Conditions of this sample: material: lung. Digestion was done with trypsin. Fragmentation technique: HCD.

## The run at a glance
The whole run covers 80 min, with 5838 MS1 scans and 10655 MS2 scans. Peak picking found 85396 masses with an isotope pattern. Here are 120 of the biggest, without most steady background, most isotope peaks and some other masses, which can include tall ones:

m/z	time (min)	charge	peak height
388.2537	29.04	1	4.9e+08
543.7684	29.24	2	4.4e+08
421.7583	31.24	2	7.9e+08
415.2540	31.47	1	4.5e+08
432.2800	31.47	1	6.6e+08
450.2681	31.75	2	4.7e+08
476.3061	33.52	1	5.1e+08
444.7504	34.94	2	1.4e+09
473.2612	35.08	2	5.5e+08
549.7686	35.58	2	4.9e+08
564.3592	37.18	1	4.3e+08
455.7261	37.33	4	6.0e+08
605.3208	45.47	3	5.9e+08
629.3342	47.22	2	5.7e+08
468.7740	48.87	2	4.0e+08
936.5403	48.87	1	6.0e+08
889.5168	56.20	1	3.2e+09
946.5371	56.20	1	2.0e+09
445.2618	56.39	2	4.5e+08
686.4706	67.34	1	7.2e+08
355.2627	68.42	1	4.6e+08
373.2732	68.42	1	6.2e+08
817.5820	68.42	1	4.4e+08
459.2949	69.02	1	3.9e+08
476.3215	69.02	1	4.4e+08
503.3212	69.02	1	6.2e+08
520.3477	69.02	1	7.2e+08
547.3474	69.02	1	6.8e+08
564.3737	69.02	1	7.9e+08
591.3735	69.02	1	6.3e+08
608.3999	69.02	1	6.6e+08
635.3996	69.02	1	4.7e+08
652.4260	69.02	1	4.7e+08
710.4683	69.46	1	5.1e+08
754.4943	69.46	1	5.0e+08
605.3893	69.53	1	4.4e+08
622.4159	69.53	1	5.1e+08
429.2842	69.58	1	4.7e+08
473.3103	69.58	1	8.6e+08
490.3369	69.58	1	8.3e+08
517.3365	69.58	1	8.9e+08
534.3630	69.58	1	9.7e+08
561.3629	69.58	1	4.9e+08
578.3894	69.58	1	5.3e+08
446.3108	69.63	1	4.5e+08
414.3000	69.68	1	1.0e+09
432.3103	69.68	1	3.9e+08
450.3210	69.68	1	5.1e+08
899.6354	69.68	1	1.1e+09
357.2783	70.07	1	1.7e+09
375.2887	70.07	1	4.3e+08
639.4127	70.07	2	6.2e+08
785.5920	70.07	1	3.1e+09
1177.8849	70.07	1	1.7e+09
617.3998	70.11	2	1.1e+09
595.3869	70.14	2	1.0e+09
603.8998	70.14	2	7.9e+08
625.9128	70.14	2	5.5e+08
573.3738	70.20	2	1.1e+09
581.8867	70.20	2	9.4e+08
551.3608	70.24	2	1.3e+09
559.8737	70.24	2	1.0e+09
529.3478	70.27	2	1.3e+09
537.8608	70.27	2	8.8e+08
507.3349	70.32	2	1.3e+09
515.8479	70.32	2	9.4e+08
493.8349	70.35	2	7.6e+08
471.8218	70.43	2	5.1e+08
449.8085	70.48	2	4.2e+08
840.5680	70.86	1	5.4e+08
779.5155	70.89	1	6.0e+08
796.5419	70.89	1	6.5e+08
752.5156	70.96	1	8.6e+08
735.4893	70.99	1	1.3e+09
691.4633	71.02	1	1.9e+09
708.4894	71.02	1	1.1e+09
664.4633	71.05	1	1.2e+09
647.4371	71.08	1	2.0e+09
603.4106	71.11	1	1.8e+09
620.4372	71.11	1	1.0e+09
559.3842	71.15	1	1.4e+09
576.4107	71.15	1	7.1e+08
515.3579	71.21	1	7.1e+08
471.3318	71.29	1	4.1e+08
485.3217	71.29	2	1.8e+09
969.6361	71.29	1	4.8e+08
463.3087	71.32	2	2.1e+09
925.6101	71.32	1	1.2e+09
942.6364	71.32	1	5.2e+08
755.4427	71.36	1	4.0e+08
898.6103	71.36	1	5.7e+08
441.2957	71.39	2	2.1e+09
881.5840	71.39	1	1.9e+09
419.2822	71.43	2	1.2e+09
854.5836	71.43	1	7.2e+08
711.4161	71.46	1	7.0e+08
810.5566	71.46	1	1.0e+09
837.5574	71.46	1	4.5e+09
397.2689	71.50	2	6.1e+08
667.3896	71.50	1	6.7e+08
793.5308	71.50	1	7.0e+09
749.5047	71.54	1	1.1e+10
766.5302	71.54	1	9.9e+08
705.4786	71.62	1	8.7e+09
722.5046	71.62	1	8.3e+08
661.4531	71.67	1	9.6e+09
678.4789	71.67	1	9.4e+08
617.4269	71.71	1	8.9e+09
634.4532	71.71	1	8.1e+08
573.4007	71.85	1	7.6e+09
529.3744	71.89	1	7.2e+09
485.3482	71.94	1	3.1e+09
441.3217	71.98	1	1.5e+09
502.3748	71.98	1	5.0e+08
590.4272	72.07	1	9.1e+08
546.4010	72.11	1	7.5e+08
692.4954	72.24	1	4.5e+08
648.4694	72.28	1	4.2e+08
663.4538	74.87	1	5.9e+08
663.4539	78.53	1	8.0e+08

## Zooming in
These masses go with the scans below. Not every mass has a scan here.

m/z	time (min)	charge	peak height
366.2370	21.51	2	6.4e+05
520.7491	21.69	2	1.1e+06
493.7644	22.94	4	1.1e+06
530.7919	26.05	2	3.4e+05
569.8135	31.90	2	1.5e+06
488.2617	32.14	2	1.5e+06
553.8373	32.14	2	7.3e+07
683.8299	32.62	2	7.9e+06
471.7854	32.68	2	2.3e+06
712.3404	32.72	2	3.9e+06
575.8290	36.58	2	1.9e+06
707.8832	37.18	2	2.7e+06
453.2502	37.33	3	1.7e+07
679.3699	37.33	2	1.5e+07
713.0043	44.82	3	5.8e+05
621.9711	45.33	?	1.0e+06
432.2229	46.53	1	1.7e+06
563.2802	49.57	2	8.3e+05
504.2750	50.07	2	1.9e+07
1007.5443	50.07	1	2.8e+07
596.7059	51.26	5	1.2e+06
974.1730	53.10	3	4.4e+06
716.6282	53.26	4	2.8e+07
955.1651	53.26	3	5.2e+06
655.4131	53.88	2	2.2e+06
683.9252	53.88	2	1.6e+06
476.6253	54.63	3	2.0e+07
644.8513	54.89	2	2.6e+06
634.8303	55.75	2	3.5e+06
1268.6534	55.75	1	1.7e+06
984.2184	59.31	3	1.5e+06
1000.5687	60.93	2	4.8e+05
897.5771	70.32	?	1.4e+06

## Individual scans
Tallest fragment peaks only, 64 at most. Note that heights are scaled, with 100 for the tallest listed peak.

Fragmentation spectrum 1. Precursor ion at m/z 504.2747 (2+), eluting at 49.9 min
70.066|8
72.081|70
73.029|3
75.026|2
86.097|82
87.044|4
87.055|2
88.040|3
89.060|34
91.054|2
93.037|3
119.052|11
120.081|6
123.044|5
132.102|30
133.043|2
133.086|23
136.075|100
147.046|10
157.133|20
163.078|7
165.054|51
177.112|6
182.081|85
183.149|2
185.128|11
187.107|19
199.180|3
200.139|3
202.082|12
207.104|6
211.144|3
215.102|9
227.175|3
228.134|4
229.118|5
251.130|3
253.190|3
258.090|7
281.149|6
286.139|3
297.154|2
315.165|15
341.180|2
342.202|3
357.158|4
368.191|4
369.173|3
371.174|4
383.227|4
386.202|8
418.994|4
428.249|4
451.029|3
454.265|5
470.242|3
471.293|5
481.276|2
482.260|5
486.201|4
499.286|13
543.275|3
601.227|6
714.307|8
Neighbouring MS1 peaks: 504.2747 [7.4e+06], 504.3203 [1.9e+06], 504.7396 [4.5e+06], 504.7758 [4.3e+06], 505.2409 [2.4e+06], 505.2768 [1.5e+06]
Shortlist: {"ALSNLIDVY": 0.99}
Interpreted peaks:
72.081,immonium V
86.097,immonium L/I
87.055,immonium N
88.040,immonium D
136.075,immonium Y
157.133,a2
182.081,y1
185.128,b2
187.107,int. DV-CO
199.180,int. LI-CO
200.139,int. NL-CO
202.082,int. SN
215.102,int. DV
227.175,int. LI
228.134,int. NL
229.118,int. ID
281.149,y2
297.154,int. LSN-H2O
315.165,int. LSN
342.202,int. LID
368.191,b4-H2O
369.173,b4-NH3
386.202,b4
428.249,int. LSNL
471.293,a5
481.276,b5-H2O
482.260,b5-NH3
499.286,b5

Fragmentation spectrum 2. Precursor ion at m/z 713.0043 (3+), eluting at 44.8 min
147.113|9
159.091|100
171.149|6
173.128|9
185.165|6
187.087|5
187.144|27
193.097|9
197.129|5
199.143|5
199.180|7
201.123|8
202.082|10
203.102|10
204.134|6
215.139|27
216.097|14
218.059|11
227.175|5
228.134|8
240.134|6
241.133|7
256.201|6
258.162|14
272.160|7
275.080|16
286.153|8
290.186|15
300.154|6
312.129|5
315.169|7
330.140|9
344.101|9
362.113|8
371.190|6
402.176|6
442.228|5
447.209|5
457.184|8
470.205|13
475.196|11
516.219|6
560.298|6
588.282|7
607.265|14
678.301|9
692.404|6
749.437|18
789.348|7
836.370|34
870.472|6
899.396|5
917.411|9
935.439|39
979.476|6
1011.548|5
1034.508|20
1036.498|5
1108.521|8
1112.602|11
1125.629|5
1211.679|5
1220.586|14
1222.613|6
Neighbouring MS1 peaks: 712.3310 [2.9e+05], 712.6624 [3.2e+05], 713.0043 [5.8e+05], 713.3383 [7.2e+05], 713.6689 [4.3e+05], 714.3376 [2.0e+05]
Shortlist: {"C(cam)GGSLINSQWVVSAAHC(cam)YK": 0.99}
Interpreted peaks:
147.113,y1
159.091,immonium W
171.149,int. VV-CO
173.128,int. SL-CO
199.143,int. VV
199.180,int. LI-CO
201.123,int. SL
202.082,int. NS
216.097,int. SQ
218.059,b2
227.175,int. LI
228.134,int. IN
275.080,b3
286.153,int. WV
312.129,int. NSQ-H2O
330.140,int. NSQ
344.101,b4-H2O
362.113,b4
402.176,int. SQW
457.184,b5-H2O
470.205,y3
475.196,b5
516.219,int. NSQW
588.282,b6
607.265,y4
678.301,y5
789.348,b8
836.370,y7
899.396,b9-H2O
917.411,b9
935.439,y8
1034.508,y9
1220.586,y10

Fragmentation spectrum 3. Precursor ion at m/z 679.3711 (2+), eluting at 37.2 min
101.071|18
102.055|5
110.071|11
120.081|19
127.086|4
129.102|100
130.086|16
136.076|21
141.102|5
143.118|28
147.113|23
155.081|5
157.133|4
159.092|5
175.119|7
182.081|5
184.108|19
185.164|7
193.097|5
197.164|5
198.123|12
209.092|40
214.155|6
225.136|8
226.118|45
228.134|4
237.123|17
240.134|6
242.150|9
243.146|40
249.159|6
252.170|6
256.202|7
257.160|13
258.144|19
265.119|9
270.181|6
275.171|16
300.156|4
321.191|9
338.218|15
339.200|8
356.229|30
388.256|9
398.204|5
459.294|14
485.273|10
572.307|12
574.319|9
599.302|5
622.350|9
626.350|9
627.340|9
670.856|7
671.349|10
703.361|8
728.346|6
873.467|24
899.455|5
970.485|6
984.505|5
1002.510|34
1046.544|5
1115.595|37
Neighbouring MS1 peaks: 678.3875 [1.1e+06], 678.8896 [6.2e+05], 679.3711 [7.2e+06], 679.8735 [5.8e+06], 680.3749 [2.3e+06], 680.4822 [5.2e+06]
Shortlist: {"NKLEGLEDALQK": 0.99}
Interpreted peaks:
101.071,immonium Q
102.055,immonium E
129.102,y1-H2O
130.086,y1-NH3
147.113,y1
214.155,int. LQ-CO
225.136,b2-H2O
226.118,b2-NH3
242.150,int. LQ
243.146,b2
257.160,y2-H2O
258.144,y2-NH3
275.171,y2
300.156,int. LEG
338.218,b3-H2O
339.200,b3-NH3
356.229,b3
388.256,y3
459.294,y4
485.273,b4
574.319,y5
622.350,y11^2
670.856,parent-NH3^2
703.361,y6
873.467,y8
899.455,b8
970.485,b9
984.505,y9-H2O
1002.510,y9
1115.595,y10

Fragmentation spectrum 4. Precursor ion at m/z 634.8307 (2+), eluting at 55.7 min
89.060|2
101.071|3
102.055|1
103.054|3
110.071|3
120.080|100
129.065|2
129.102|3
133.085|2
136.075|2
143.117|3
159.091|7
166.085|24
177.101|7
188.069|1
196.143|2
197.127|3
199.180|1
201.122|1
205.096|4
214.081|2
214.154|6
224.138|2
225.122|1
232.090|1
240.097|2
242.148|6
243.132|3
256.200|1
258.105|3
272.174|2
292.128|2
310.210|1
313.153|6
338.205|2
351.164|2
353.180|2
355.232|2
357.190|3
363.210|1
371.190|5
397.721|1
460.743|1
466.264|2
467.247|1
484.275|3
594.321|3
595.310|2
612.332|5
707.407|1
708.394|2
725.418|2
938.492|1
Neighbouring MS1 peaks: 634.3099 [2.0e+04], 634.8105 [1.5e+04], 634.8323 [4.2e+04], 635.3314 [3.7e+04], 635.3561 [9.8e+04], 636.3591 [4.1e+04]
Shortlist: {"QIIEQLSSGFF": 0.99}
Interpreted peaks:
101.071,a1
102.055,immonium E
120.080,immonium F
166.085,y1
177.101,int. GF-CO
201.122,int. LS
205.096,int. GF
214.081,int. SSG-H2O
214.154,a2
224.138,b2-H2O
225.122,b2-NH3
232.090,int. SSG
240.097,int. EQ-H2O
242.148,b2
243.132,int. IE
258.105,int. EQ
292.128,int. SGF
313.153,y2
338.205,b3-NH3
353.180,int. IEQ-H2O
355.232,b3
371.190,int. IEQ
466.264,b4-H2O
467.247,b4-NH3
484.275,b4
594.321,b5-H2O
595.310,b5-NH3
612.332,b5
707.407,b6-H2O
708.394,b6-NH3
725.418,b6
938.492,b9-H2O

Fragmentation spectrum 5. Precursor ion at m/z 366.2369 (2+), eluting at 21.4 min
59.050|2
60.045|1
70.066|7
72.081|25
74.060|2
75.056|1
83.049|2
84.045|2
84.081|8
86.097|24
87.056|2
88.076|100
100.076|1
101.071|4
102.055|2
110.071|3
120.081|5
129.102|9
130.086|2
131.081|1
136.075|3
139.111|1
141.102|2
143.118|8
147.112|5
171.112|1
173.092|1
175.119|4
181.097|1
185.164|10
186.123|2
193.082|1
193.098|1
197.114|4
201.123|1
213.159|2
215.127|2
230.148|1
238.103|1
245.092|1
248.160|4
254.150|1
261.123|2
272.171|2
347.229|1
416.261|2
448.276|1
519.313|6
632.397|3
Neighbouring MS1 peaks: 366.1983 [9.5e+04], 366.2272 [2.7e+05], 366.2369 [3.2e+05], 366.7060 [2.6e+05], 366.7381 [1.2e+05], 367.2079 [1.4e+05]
Shortlist: {"VLATVTK": 0.95}
Interpreted peaks:
72.081,immonium V
74.060,immonium T
84.081,immonium K-NH3
86.097,immonium L/I
129.102,y1-H2O
130.086,y1-NH3
147.112,y1
185.164,a2
213.159,b2
230.148,y2-H2O
248.160,y2
347.229,y3
448.276,y4
519.313,y5
632.397,y6

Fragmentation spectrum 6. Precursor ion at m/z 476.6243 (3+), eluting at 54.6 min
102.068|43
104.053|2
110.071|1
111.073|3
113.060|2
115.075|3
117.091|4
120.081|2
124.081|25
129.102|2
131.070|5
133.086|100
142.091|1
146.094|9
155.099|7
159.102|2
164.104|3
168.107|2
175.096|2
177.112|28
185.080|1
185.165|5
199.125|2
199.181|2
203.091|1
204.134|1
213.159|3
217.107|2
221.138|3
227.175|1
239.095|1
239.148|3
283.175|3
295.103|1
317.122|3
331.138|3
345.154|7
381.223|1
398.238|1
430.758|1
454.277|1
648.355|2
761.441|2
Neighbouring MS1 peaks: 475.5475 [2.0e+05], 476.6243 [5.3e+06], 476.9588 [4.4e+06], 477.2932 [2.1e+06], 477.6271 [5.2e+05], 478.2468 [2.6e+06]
Shortlist: {"GNAIVIVLGHHLGK": 0.50}
Interpreted peaks:
110.071,immonium H
129.102,y1-H2O
204.134,y2
381.223,y7^2
430.758,y8^2
454.277,y4
648.355,y6
761.441,y7

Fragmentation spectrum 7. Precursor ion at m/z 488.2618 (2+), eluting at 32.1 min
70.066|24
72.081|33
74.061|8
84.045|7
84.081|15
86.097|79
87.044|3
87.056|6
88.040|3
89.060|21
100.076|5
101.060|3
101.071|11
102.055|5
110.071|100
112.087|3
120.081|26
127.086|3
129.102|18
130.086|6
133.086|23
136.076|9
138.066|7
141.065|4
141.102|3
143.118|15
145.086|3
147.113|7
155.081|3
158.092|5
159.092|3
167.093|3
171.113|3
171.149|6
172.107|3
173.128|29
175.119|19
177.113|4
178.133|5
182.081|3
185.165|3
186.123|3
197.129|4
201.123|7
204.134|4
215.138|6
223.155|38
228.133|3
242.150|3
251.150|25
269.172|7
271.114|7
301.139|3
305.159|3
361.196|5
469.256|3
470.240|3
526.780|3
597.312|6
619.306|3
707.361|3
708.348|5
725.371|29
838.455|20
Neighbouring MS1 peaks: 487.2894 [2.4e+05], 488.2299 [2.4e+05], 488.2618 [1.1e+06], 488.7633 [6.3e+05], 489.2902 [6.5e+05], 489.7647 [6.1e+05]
Shortlist: {"HLQQFFR": 0.99}
Interpreted peaks:
84.045,immonium Q-NH3
86.097,immonium L/I
101.071,immonium Q
110.071,immonium H
112.087,immonium R-NH3
120.081,immonium F
158.092,y1-NH3
175.119,y1
223.155,a2
242.150,int. LQ
251.150,b2
305.159,y2-NH3
361.196,b3-H2O
469.256,y3
597.312,y4
708.348,y5-NH3
725.371,y5
838.455,y6

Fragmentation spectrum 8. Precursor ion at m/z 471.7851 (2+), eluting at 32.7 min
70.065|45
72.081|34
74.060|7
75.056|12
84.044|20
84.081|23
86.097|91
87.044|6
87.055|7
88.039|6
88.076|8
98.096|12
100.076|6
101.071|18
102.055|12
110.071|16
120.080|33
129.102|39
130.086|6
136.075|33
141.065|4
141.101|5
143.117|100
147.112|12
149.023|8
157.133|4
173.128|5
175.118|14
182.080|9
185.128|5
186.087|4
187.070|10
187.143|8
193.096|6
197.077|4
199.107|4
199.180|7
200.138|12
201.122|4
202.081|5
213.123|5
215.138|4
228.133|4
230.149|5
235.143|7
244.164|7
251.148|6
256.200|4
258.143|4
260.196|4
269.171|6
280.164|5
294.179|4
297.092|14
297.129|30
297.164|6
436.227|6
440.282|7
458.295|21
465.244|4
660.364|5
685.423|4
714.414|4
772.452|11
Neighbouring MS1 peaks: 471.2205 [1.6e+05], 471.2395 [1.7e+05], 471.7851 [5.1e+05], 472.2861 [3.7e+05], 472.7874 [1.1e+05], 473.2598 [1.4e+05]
Shortlist: {"(cam)-ISNIPTIK": 0.70}
Interpreted peaks:
70.065,immonium P
74.060,immonium T
84.081,immonium K-NH3
86.097,immonium L/I
87.055,immonium N
129.102,y1-H2O
130.086,y1-NH3
143.117,a1
147.112,y1
230.149,a2
258.143,b2
260.196,y2
440.282,y4-H2O
458.295,y4
685.423,y6
772.452,y7

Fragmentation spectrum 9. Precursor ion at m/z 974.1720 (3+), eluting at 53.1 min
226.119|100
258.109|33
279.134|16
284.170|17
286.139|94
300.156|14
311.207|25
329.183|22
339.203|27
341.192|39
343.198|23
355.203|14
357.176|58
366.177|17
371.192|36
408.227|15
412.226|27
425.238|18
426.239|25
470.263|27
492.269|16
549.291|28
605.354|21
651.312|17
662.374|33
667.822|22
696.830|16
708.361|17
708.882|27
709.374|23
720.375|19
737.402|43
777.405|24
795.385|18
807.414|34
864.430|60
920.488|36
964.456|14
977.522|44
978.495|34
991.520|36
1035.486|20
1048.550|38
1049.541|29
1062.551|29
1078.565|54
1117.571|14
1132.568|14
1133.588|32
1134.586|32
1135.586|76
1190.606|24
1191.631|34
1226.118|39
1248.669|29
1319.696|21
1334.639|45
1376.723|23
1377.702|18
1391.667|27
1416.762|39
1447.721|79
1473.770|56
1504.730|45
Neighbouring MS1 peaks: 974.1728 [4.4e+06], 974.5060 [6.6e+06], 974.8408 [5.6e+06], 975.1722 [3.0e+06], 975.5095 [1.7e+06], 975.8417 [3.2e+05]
Shortlist: {"VADALANAAGHLDDLPGALSALSDLHAH(cam)K": 0.50, "VADALANAAGHLDDLPGALSALSDLH(cam)AHK": 0.20}
Interpreted peaks (first sequence):
226.119,int. PGA
258.109,int. ADA
286.139,b3
300.156,int. DAL
329.183,a4
339.203,int. LPGA
341.192,y2
343.198,int. ALSA
357.176,b4
366.177,int. HLD
371.192,int. ADAL
412.226,y3
470.263,b5
549.291,y4
662.374,y5
667.822,b14^2
708.361,b8-H2O
737.402,y14^2
777.405,y6
864.430,y7
977.522,y8
1048.550,y9
1062.551,y20^2
1117.571,y10-H2O
1133.588,y22^2
1135.586,y10
1190.606,y23^2
1226.118,y24^2
1248.669,y11
1319.696,y12
1334.639,b14
1376.723,y13
1447.721,b15
1473.770,y14

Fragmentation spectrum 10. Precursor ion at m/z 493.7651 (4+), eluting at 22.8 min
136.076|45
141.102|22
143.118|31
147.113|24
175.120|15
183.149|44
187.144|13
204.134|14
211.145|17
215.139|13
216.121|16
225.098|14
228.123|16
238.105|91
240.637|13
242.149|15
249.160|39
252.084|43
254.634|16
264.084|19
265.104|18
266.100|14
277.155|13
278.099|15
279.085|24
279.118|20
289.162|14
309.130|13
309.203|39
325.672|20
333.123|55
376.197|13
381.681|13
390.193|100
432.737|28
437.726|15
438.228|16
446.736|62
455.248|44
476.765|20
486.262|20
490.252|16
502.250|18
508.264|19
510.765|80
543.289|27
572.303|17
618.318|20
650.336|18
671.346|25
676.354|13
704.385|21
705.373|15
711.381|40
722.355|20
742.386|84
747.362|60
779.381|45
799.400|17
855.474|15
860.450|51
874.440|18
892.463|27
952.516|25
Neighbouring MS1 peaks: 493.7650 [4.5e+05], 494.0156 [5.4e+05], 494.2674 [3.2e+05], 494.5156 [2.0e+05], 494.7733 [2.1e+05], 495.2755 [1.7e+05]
Shortlist: {"KGQH(cam)AAEIQPLAQSHATK": 0.30, "(cam)-KGQHAAEIQPLAQSHATK": 0.30}
Interpreted peaks (first sequence):
147.113,y1
254.634,b4^2
325.672,b6^2
381.681,b7-NH3^2
390.193,b7^2
437.726,b8-H2O^2
438.228,b8-NH3^2
446.736,b8^2
476.765,y9^2
490.252,b4-H2O
502.250,b9-NH3^2
508.264,b4
510.765,b9^2
543.289,y5
650.336,b6
671.346,y6
742.386,y7
779.381,b7
855.474,y8
892.463,b8
952.516,y9

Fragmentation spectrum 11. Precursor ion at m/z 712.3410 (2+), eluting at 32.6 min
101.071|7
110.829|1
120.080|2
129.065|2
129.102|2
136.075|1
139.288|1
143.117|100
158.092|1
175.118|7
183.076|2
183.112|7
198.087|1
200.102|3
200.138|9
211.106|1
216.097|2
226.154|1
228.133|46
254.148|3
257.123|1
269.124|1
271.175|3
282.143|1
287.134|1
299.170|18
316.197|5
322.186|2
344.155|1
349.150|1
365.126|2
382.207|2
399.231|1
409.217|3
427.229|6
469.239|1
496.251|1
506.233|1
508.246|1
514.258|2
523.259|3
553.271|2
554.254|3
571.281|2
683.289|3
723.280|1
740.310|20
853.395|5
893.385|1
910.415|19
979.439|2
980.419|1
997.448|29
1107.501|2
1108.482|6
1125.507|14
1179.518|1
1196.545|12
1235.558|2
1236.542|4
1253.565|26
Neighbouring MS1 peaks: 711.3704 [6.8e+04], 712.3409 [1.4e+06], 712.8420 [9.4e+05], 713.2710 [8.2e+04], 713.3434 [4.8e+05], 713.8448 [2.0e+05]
Shortlist: {"(cam)-IGAQSGLGC(cam)NSFR": 0.80}
Interpreted peaks:
101.071,immonium Q
120.080,immonium F
129.065,int. GA
143.117,a1
158.092,y1-NH3
175.118,y1
198.087,int. QS-H2O
200.102,int. AQ
200.138,a2
216.097,int. QS
228.133,b2
257.123,int. GAQ
269.124,int. AQS-H2O
271.175,a3
287.134,int. AQS
299.170,b3
322.186,y2
344.155,int. GAQS
349.150,int. NSF
399.231,a4
409.217,y3
427.229,b4
496.251,b5-H2O
506.233,y4-NH3
514.258,b5
523.259,y4
553.271,b6-H2O
554.254,b6-NH3
571.281,b6
683.289,y5
723.280,y6-NH3
740.310,y6
853.395,y7
893.385,y8-NH3
910.415,y8
979.439,y9-H2O
980.419,y9-NH3
997.448,y9
1107.501,y10-H2O
1108.482,y10-NH3
1125.507,y10
1179.518,y11-NH3
1196.545,y11
1235.558,y12-H2O
1236.542,y12-NH3
1253.565,y12

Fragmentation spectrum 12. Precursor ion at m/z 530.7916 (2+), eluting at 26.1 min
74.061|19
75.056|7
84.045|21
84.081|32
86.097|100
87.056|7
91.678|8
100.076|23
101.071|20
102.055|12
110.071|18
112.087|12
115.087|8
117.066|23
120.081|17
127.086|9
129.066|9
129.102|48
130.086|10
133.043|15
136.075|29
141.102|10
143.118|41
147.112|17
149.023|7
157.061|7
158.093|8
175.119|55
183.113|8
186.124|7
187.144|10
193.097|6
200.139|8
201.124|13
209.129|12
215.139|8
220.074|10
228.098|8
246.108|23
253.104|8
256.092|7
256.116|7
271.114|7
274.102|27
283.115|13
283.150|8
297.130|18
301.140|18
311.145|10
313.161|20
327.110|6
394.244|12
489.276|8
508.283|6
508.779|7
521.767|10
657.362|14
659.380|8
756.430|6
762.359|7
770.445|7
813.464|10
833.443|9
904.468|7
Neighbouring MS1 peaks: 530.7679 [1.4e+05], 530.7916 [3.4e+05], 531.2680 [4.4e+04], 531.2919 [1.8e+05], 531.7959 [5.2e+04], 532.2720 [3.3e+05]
Shortlist: no reliable match

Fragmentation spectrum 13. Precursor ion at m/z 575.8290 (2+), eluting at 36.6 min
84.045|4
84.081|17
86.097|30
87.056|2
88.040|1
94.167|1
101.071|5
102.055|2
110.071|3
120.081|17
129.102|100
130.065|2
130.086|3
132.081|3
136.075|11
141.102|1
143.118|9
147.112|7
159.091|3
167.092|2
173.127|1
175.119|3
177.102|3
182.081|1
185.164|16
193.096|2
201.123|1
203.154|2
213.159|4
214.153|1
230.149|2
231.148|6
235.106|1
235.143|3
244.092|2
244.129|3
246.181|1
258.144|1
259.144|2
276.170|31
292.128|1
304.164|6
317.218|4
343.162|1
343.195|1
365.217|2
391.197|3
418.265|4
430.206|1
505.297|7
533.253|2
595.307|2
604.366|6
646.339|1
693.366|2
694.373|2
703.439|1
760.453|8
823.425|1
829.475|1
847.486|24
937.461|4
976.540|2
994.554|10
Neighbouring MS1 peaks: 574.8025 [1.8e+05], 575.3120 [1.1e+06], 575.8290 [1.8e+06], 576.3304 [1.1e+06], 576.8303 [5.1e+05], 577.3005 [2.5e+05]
Shortlist: {"(cam)-VFSGVVSTGLK": 0.85}
Interpreted peaks:
84.081,immonium K-NH3
86.097,immonium L/I
120.081,immonium F
129.102,a1
130.086,y1-NH3
147.112,y1
235.106,int. FS
244.129,int. SGV
276.170,a2
292.128,int. FSG
304.164,b2
317.218,y3
343.195,int. SGVV
391.197,b3
418.265,y4
430.206,b4-H2O
505.297,y5
604.366,y6
703.439,y7
760.453,y8
829.475,y9-H2O
847.486,y9
976.540,y10-H2O
994.554,y10

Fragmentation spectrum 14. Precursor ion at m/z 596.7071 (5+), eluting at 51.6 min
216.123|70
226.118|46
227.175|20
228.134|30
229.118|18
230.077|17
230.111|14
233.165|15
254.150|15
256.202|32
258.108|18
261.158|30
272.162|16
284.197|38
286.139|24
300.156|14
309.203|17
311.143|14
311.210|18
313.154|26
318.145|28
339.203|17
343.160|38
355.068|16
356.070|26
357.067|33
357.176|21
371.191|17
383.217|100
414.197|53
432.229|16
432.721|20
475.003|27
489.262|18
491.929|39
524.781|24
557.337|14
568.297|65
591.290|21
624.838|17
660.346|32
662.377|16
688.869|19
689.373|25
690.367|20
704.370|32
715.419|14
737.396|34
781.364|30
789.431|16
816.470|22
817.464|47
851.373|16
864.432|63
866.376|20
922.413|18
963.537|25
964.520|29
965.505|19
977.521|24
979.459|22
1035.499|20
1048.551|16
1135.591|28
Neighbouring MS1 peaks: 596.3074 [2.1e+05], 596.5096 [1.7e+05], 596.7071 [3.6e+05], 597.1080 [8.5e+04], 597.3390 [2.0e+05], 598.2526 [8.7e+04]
Shortlist: {"FGGALDAAAKM(ox)FSKAFDSGIIPMEFVNK isolated at M+1": 0.50}
Interpreted peaks:
254.150,y4^2
261.158,y2
432.721,y7^2
489.262,y8^2
864.432,y7
965.505,y17^2
977.521,y8

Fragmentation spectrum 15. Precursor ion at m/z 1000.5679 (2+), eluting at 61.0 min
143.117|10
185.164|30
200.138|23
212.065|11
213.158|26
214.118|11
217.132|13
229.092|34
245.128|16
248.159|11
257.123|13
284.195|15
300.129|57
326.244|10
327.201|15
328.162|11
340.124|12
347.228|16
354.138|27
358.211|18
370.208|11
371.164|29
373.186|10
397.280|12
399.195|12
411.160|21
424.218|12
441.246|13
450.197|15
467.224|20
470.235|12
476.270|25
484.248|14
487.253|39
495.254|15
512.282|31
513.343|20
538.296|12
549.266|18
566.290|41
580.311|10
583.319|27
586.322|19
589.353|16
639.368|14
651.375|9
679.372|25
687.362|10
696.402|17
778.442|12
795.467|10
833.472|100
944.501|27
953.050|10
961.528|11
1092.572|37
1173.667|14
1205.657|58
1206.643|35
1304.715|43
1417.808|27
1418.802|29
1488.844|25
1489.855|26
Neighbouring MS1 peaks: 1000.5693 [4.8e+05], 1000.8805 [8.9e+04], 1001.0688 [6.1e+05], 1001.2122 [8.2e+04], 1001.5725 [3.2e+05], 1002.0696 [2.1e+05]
Shortlist: {"LVNNAALVIMQPFLEVTK": 0.99}
Interpreted peaks:
185.164,a2
213.158,b2
214.118,int. VN
217.132,int. PF-CO
229.092,int. NN
245.128,int. PF
248.159,y2
257.123,int. NAA
284.195,int. ALV
300.129,int. NNA
326.244,int. LVI
327.201,b3
328.162,int. VNN
347.228,y3
358.211,int. PFL
370.208,int. NAAL
371.164,int. NNAA
373.186,int. IMQ
397.280,int. ALVI
399.195,int. VNNA
424.218,b4-NH3
441.246,b4
476.270,y4
487.253,int. PFLE
495.254,b5-NH3
512.282,b5
566.290,b6-NH3
583.319,b6
586.322,int. PFLEV
589.353,y5
679.372,b7-NH3
696.402,b7
778.442,b8-NH3
795.467,b8
833.472,y7
944.501,y8-NH3
961.528,y8
1092.572,y9
1205.657,y10
1304.715,y11
1417.808,y12
1418.802,y12 isotope
1488.844,y13
1489.855,y13 isotope

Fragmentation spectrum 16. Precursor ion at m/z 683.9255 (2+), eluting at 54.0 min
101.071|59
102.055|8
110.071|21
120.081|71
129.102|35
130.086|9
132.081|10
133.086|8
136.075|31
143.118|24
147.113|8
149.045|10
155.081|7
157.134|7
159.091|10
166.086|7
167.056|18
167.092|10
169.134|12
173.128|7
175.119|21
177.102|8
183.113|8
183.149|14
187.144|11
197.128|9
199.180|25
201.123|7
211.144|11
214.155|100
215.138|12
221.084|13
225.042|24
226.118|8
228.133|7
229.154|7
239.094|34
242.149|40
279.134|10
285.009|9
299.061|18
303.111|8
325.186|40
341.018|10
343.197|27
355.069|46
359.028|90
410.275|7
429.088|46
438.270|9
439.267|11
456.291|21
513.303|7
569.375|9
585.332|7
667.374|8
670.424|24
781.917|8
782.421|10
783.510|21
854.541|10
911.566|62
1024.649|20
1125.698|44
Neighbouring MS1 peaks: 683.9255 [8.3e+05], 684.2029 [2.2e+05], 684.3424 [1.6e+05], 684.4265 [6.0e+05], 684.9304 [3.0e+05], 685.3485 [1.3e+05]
Shortlist: {"(cam)-ALTLGALTLPLAR": 0.70}
Interpreted peaks:
101.071,a1
175.119,y1
183.149,int. LP-CO
187.144,int. LT-CO
197.128,int. LT-H2O
211.144,int. LP
214.155,a2
215.138,int. LT
242.149,b2
325.186,b3-H2O
343.197,b3
438.270,b4-H2O
439.267,y4-NH3
456.291,y4
513.303,b5
569.375,y5
670.424,y6
783.510,y7
854.541,y8
1024.649,y10
1125.698,y11

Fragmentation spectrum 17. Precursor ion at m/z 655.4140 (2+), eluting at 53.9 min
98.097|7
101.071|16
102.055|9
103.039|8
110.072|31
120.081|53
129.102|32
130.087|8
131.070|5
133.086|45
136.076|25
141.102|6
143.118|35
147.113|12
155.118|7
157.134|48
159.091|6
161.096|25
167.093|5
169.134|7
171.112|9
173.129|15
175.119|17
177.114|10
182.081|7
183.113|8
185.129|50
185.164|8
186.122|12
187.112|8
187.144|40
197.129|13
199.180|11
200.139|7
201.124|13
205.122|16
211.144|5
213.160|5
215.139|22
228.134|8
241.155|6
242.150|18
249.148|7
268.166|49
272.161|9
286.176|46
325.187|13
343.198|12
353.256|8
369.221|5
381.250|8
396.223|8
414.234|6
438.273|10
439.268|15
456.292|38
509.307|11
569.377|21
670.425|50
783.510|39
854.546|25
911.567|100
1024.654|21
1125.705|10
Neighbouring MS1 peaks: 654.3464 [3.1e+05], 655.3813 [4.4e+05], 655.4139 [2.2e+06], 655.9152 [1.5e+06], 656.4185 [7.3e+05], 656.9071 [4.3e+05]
Shortlist: {"ALTLGALTLPLAR": 0.99}
Interpreted peaks:
143.118,int. LG-CO
157.134,a2
171.112,int. LG
175.119,y1
185.129,b2
187.144,int. LT-CO
197.129,int. LT-H2O
211.144,int. LP
215.139,int. LT
242.150,int. LGA
268.166,b3-H2O
272.161,int. TLG
286.176,b3
343.198,int. TLGA
381.250,b4-H2O
438.273,b5-H2O
439.268,y4-NH3
456.292,y4
509.307,b6-H2O
569.377,y5
670.425,y6
783.510,y7
911.567,y9
1024.654,y10
1125.705,y11

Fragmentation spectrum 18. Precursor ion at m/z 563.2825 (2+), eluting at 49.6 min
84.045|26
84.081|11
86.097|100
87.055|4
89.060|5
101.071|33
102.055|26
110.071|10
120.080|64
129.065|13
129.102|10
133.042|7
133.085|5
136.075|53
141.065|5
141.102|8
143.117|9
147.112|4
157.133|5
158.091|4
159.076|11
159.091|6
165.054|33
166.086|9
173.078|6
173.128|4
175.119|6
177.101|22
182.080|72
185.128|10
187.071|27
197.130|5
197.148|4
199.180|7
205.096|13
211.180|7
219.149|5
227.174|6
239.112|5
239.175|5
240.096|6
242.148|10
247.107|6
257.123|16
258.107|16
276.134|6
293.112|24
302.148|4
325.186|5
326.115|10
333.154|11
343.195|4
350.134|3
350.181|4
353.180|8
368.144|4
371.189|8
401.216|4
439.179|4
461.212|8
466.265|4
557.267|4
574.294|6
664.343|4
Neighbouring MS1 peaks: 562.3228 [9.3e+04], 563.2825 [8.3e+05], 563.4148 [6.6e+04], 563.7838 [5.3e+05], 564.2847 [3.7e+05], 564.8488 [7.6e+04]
Shortlist: {"GFQQILAGEY": 0.99}
Interpreted peaks:
84.045,immonium E-H2O
86.097,immonium L/I
101.071,immonium Q
102.055,immonium E
120.080,immonium F
129.065,int. AG
136.075,immonium Y
157.133,int. LA-CO
159.076,int. GE-CO
177.101,a2
182.080,y1
185.128,int. LA
187.071,int. GE
199.180,int. IL-CO
205.096,b2
227.174,int. IL
240.096,int. AGE-H2O
242.148,int. QI
257.123,int. QQ
258.107,int. AGE
276.134,int. FQ
293.112,y2-H2O
333.154,b3
350.134,y3-H2O
368.144,y3
371.189,int. LAGE
439.179,y4
461.212,b4
557.267,b5-NH3
574.294,b5

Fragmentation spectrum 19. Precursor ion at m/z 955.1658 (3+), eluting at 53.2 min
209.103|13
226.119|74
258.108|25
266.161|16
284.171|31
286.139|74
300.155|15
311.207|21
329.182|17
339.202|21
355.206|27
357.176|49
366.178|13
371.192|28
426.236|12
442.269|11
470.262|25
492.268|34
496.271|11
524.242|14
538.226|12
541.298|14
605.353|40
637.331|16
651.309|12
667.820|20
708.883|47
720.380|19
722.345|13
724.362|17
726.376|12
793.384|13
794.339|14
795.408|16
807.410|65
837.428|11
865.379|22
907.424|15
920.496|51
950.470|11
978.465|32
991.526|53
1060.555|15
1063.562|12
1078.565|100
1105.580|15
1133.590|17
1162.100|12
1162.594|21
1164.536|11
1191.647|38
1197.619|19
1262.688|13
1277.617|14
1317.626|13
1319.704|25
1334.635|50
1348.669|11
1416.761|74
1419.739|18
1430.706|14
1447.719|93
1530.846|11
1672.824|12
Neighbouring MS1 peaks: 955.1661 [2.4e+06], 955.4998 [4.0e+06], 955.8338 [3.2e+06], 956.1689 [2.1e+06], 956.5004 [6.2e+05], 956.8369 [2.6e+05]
Shortlist: {"VADALANAAGHLDDLPGALSALSDLHAHK": 0.99}
Interpreted peaks:
209.103,int. HA
226.119,int. PGA
258.108,int. ADA
266.161,y2-H2O
284.171,y2
286.139,b3
300.155,int. DAL
329.182,a4
339.202,int. LPGA
355.206,y3
357.176,b4
366.178,int. HLD
371.192,int. ADAL
426.236,int. PGALS
442.269,a5
470.262,b5
492.268,y4
496.271,y9^2
541.298,b6
605.353,y5
637.331,b7-H2O
667.820,b14^2
708.883,y14^2
720.380,y6
724.362,b15^2
726.376,b8
807.410,y7
920.496,y8
991.526,y9
1060.555,y10-H2O
1078.565,y10
1162.100,y23^2
1162.594,y23^2 isotope
1191.647,y11
1197.619,y24^2
1262.688,y12
1319.704,y13
1334.635,b14
1416.761,y14
1430.706,b15-NH3
1447.719,b15
1672.824,b18

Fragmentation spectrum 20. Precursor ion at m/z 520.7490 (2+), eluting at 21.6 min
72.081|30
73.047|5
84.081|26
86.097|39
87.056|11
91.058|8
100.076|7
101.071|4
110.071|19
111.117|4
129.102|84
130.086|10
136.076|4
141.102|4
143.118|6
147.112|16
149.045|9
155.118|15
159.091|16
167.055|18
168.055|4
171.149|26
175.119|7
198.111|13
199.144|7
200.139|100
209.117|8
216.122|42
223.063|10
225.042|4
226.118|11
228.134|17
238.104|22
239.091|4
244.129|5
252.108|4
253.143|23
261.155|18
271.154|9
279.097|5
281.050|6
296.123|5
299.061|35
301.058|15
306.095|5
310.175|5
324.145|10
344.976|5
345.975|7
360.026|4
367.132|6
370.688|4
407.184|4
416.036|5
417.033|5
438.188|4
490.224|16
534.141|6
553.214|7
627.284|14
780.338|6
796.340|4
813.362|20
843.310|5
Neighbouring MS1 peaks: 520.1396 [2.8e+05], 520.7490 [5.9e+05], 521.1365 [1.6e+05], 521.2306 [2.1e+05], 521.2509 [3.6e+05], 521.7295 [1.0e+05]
Shortlist: {"(cam)-GIWHNDNK": 0.70}
Interpreted peaks:
84.081,immonium K-NH3
86.097,immonium L/I
87.056,a1
110.071,immonium H
129.102,y1-H2O
130.086,y1-NH3
147.112,y1
159.091,immonium W
200.139,a2
228.134,b2
244.129,y2-NH3
261.155,y2
407.184,y6^2
438.188,int. WHN
490.224,y4
553.214,int. WHND
627.284,y5
780.338,b6
796.340,y6-NH3
813.362,y6

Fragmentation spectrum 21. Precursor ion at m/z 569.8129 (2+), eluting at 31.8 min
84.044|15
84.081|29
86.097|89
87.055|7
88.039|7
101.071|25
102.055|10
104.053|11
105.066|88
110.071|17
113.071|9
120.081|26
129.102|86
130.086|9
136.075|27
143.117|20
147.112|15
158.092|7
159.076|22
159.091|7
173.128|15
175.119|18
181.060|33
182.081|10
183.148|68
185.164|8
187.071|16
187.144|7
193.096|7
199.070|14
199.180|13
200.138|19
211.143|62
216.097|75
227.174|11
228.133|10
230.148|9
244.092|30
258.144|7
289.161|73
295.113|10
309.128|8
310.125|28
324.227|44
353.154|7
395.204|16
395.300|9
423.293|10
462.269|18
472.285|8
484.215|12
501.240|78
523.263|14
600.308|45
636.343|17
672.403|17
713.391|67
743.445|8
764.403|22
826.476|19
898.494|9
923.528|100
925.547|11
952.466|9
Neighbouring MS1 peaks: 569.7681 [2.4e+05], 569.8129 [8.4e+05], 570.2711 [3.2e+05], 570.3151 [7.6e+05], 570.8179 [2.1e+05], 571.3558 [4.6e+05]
Shortlist: {"SQPLLVPDNR": 0.99}
Interpreted peaks:
84.044,immonium Q-NH3
86.097,immonium L/I
87.055,immonium N
88.039,immonium D
101.071,immonium Q
158.092,y1-NH3
175.119,y1
199.070,b2-NH3
216.097,b2
289.161,y2
324.227,int. PLL
423.293,int. PLLV
462.269,y8^2
484.215,y4-NH3
501.240,y4
600.308,y5
713.391,y6
826.476,y7
923.528,y8

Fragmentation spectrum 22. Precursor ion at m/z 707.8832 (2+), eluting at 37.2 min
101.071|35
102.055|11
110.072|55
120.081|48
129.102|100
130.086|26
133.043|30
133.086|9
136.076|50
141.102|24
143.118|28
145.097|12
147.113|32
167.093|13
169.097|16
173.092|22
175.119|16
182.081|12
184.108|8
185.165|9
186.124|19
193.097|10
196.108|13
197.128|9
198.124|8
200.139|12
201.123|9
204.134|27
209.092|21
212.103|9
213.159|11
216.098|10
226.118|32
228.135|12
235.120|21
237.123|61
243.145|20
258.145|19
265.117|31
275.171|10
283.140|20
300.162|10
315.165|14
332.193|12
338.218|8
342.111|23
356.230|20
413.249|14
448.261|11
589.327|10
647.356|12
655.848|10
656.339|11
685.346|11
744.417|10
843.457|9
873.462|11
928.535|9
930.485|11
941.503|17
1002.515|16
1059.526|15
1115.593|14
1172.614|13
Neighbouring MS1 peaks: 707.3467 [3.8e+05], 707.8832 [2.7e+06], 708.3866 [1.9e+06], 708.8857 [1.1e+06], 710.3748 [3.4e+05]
Shortlist: {"NKLEGLE(cam)DALQK": 0.25, "NKLEGLED(cam)ALQK": 0.20, "NKLE(cam)GLEDALQK": 0.20}
Interpreted peaks (first sequence):
101.071,immonium Q
102.055,immonium E
129.102,y1-H2O
130.086,y1-NH3
147.113,y1
226.118,b2-NH3
243.145,b2
258.145,y2-NH3
275.171,y2
338.218,b3-H2O
356.230,b3
873.462,y7
930.485,y8
1059.526,y9
1172.614,y10

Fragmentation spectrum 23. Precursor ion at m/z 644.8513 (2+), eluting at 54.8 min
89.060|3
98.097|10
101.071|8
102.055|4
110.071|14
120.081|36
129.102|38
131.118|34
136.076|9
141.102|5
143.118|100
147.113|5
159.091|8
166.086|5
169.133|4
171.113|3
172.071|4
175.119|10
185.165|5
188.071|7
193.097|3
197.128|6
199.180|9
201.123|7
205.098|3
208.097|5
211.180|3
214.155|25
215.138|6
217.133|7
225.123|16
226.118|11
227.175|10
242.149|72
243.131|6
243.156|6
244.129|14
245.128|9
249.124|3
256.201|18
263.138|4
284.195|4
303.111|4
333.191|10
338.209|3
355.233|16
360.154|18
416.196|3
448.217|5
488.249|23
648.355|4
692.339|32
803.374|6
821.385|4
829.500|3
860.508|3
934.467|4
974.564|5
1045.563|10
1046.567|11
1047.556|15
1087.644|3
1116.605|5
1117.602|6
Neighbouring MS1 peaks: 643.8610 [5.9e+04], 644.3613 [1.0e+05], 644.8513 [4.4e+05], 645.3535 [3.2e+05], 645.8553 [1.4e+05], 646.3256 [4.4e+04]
Shortlist: {"LQLLEPFDKW": 0.99}
Interpreted peaks:
101.071,immonium Q
102.055,immonium E
120.081,immonium F
159.091,immonium W
205.098,y1
214.155,a2
225.123,b2-NH3
242.149,b2
333.191,y2
338.209,b3-NH3
355.233,b3
360.154,int. PFD
448.217,y3
488.249,int. PFDK
692.339,y5
803.374,y6-H2O
821.385,y6
934.467,y7
1047.556,y8

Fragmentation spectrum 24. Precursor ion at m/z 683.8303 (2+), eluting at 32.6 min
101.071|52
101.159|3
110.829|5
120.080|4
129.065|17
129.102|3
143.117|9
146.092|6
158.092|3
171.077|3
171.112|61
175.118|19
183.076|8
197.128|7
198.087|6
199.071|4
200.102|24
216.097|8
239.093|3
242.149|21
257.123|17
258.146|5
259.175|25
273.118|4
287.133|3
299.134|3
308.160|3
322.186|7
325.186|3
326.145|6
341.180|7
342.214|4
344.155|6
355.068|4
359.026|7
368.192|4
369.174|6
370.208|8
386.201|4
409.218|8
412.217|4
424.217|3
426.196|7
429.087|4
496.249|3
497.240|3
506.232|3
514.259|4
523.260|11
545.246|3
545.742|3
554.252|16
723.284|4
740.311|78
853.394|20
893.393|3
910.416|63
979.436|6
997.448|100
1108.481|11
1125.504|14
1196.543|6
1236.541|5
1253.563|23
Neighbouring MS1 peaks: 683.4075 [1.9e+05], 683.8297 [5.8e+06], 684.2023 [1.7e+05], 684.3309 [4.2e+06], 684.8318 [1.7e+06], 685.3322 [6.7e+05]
Shortlist: {"IGAQSGLGC(cam)NSFR": 0.99}
Interpreted peaks:
101.071,immonium Q
120.080,immonium F
129.065,int. GA
143.117,a2
158.092,y1-NH3
171.112,b2
175.118,y1
198.087,int. QS-H2O
200.102,int. AQ
216.097,int. QS
242.149,b3
257.123,int. GAQ
258.146,int. SGL
273.118,int. QSG
287.133,int. AQS
322.186,y2
342.214,a4
344.155,int. GAQS
370.208,b4
386.201,int. QSGL
409.218,y3
496.249,b6-H2O
506.232,y4-NH3
514.259,b6
523.260,y4
554.252,y10-H2O^2
723.284,y6-NH3
740.311,y6
853.394,y7
893.393,y8-NH3
910.416,y8
979.436,y9-H2O
997.448,y9
1108.481,y10-NH3
1125.504,y10
1196.543,y11
1236.541,y12-NH3
1253.563,y12

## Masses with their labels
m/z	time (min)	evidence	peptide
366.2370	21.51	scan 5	VLATVTK
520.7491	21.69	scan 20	(cam)-GIWHNDNK (uncertain)
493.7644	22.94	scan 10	KGQH(cam)AAEIQPLAQSHATK (only a guess)
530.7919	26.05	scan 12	not assigned
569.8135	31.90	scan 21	SQPLLVPDNR
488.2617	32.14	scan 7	HLQQFFR
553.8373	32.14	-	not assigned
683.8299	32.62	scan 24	IGAQSGLGC(cam)NSFR
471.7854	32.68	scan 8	(cam)-ISNIPTIK (uncertain)
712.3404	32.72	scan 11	(cam)-IGAQSGLGC(cam)NSFR (uncertain)
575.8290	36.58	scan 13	(cam)-VFSGVVSTGLK
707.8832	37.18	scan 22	NKLEGLE(cam)DALQK (only a guess)
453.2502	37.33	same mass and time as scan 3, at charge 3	NKLEGLEDALQK
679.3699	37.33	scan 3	NKLEGLEDALQK
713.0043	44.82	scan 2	C(cam)GGSLINSQWVVSAAHC(cam)YK
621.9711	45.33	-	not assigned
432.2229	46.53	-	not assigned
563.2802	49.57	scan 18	GFQQILAGEY
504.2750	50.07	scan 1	ALSNLIDVY
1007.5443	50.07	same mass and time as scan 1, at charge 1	ALSNLIDVY
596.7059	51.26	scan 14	FGGALDAAAKM(ox)FSKAFDSGIIPMEFVNK isolated at M+1 (uncertain)
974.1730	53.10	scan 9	VADALANAAGHLDDLPGALSALSDLHAH(cam)K (only a guess)
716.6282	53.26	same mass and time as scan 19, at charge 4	VADALANAAGHLDDLPGALSALSDLHAHK
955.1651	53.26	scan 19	VADALANAAGHLDDLPGALSALSDLHAHK
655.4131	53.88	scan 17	ALTLGALTLPLAR
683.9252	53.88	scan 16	(cam)-ALTLGALTLPLAR (uncertain)
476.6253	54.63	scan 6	GNAIVIVLGHHLGK (uncertain)
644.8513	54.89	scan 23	LQLLEPFDKW
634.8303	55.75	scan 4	QIIEQLSSGFF
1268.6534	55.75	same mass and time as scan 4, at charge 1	QIIEQLSSGFF
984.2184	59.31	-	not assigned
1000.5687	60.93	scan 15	LVNNAALVIMQPFLEVTK
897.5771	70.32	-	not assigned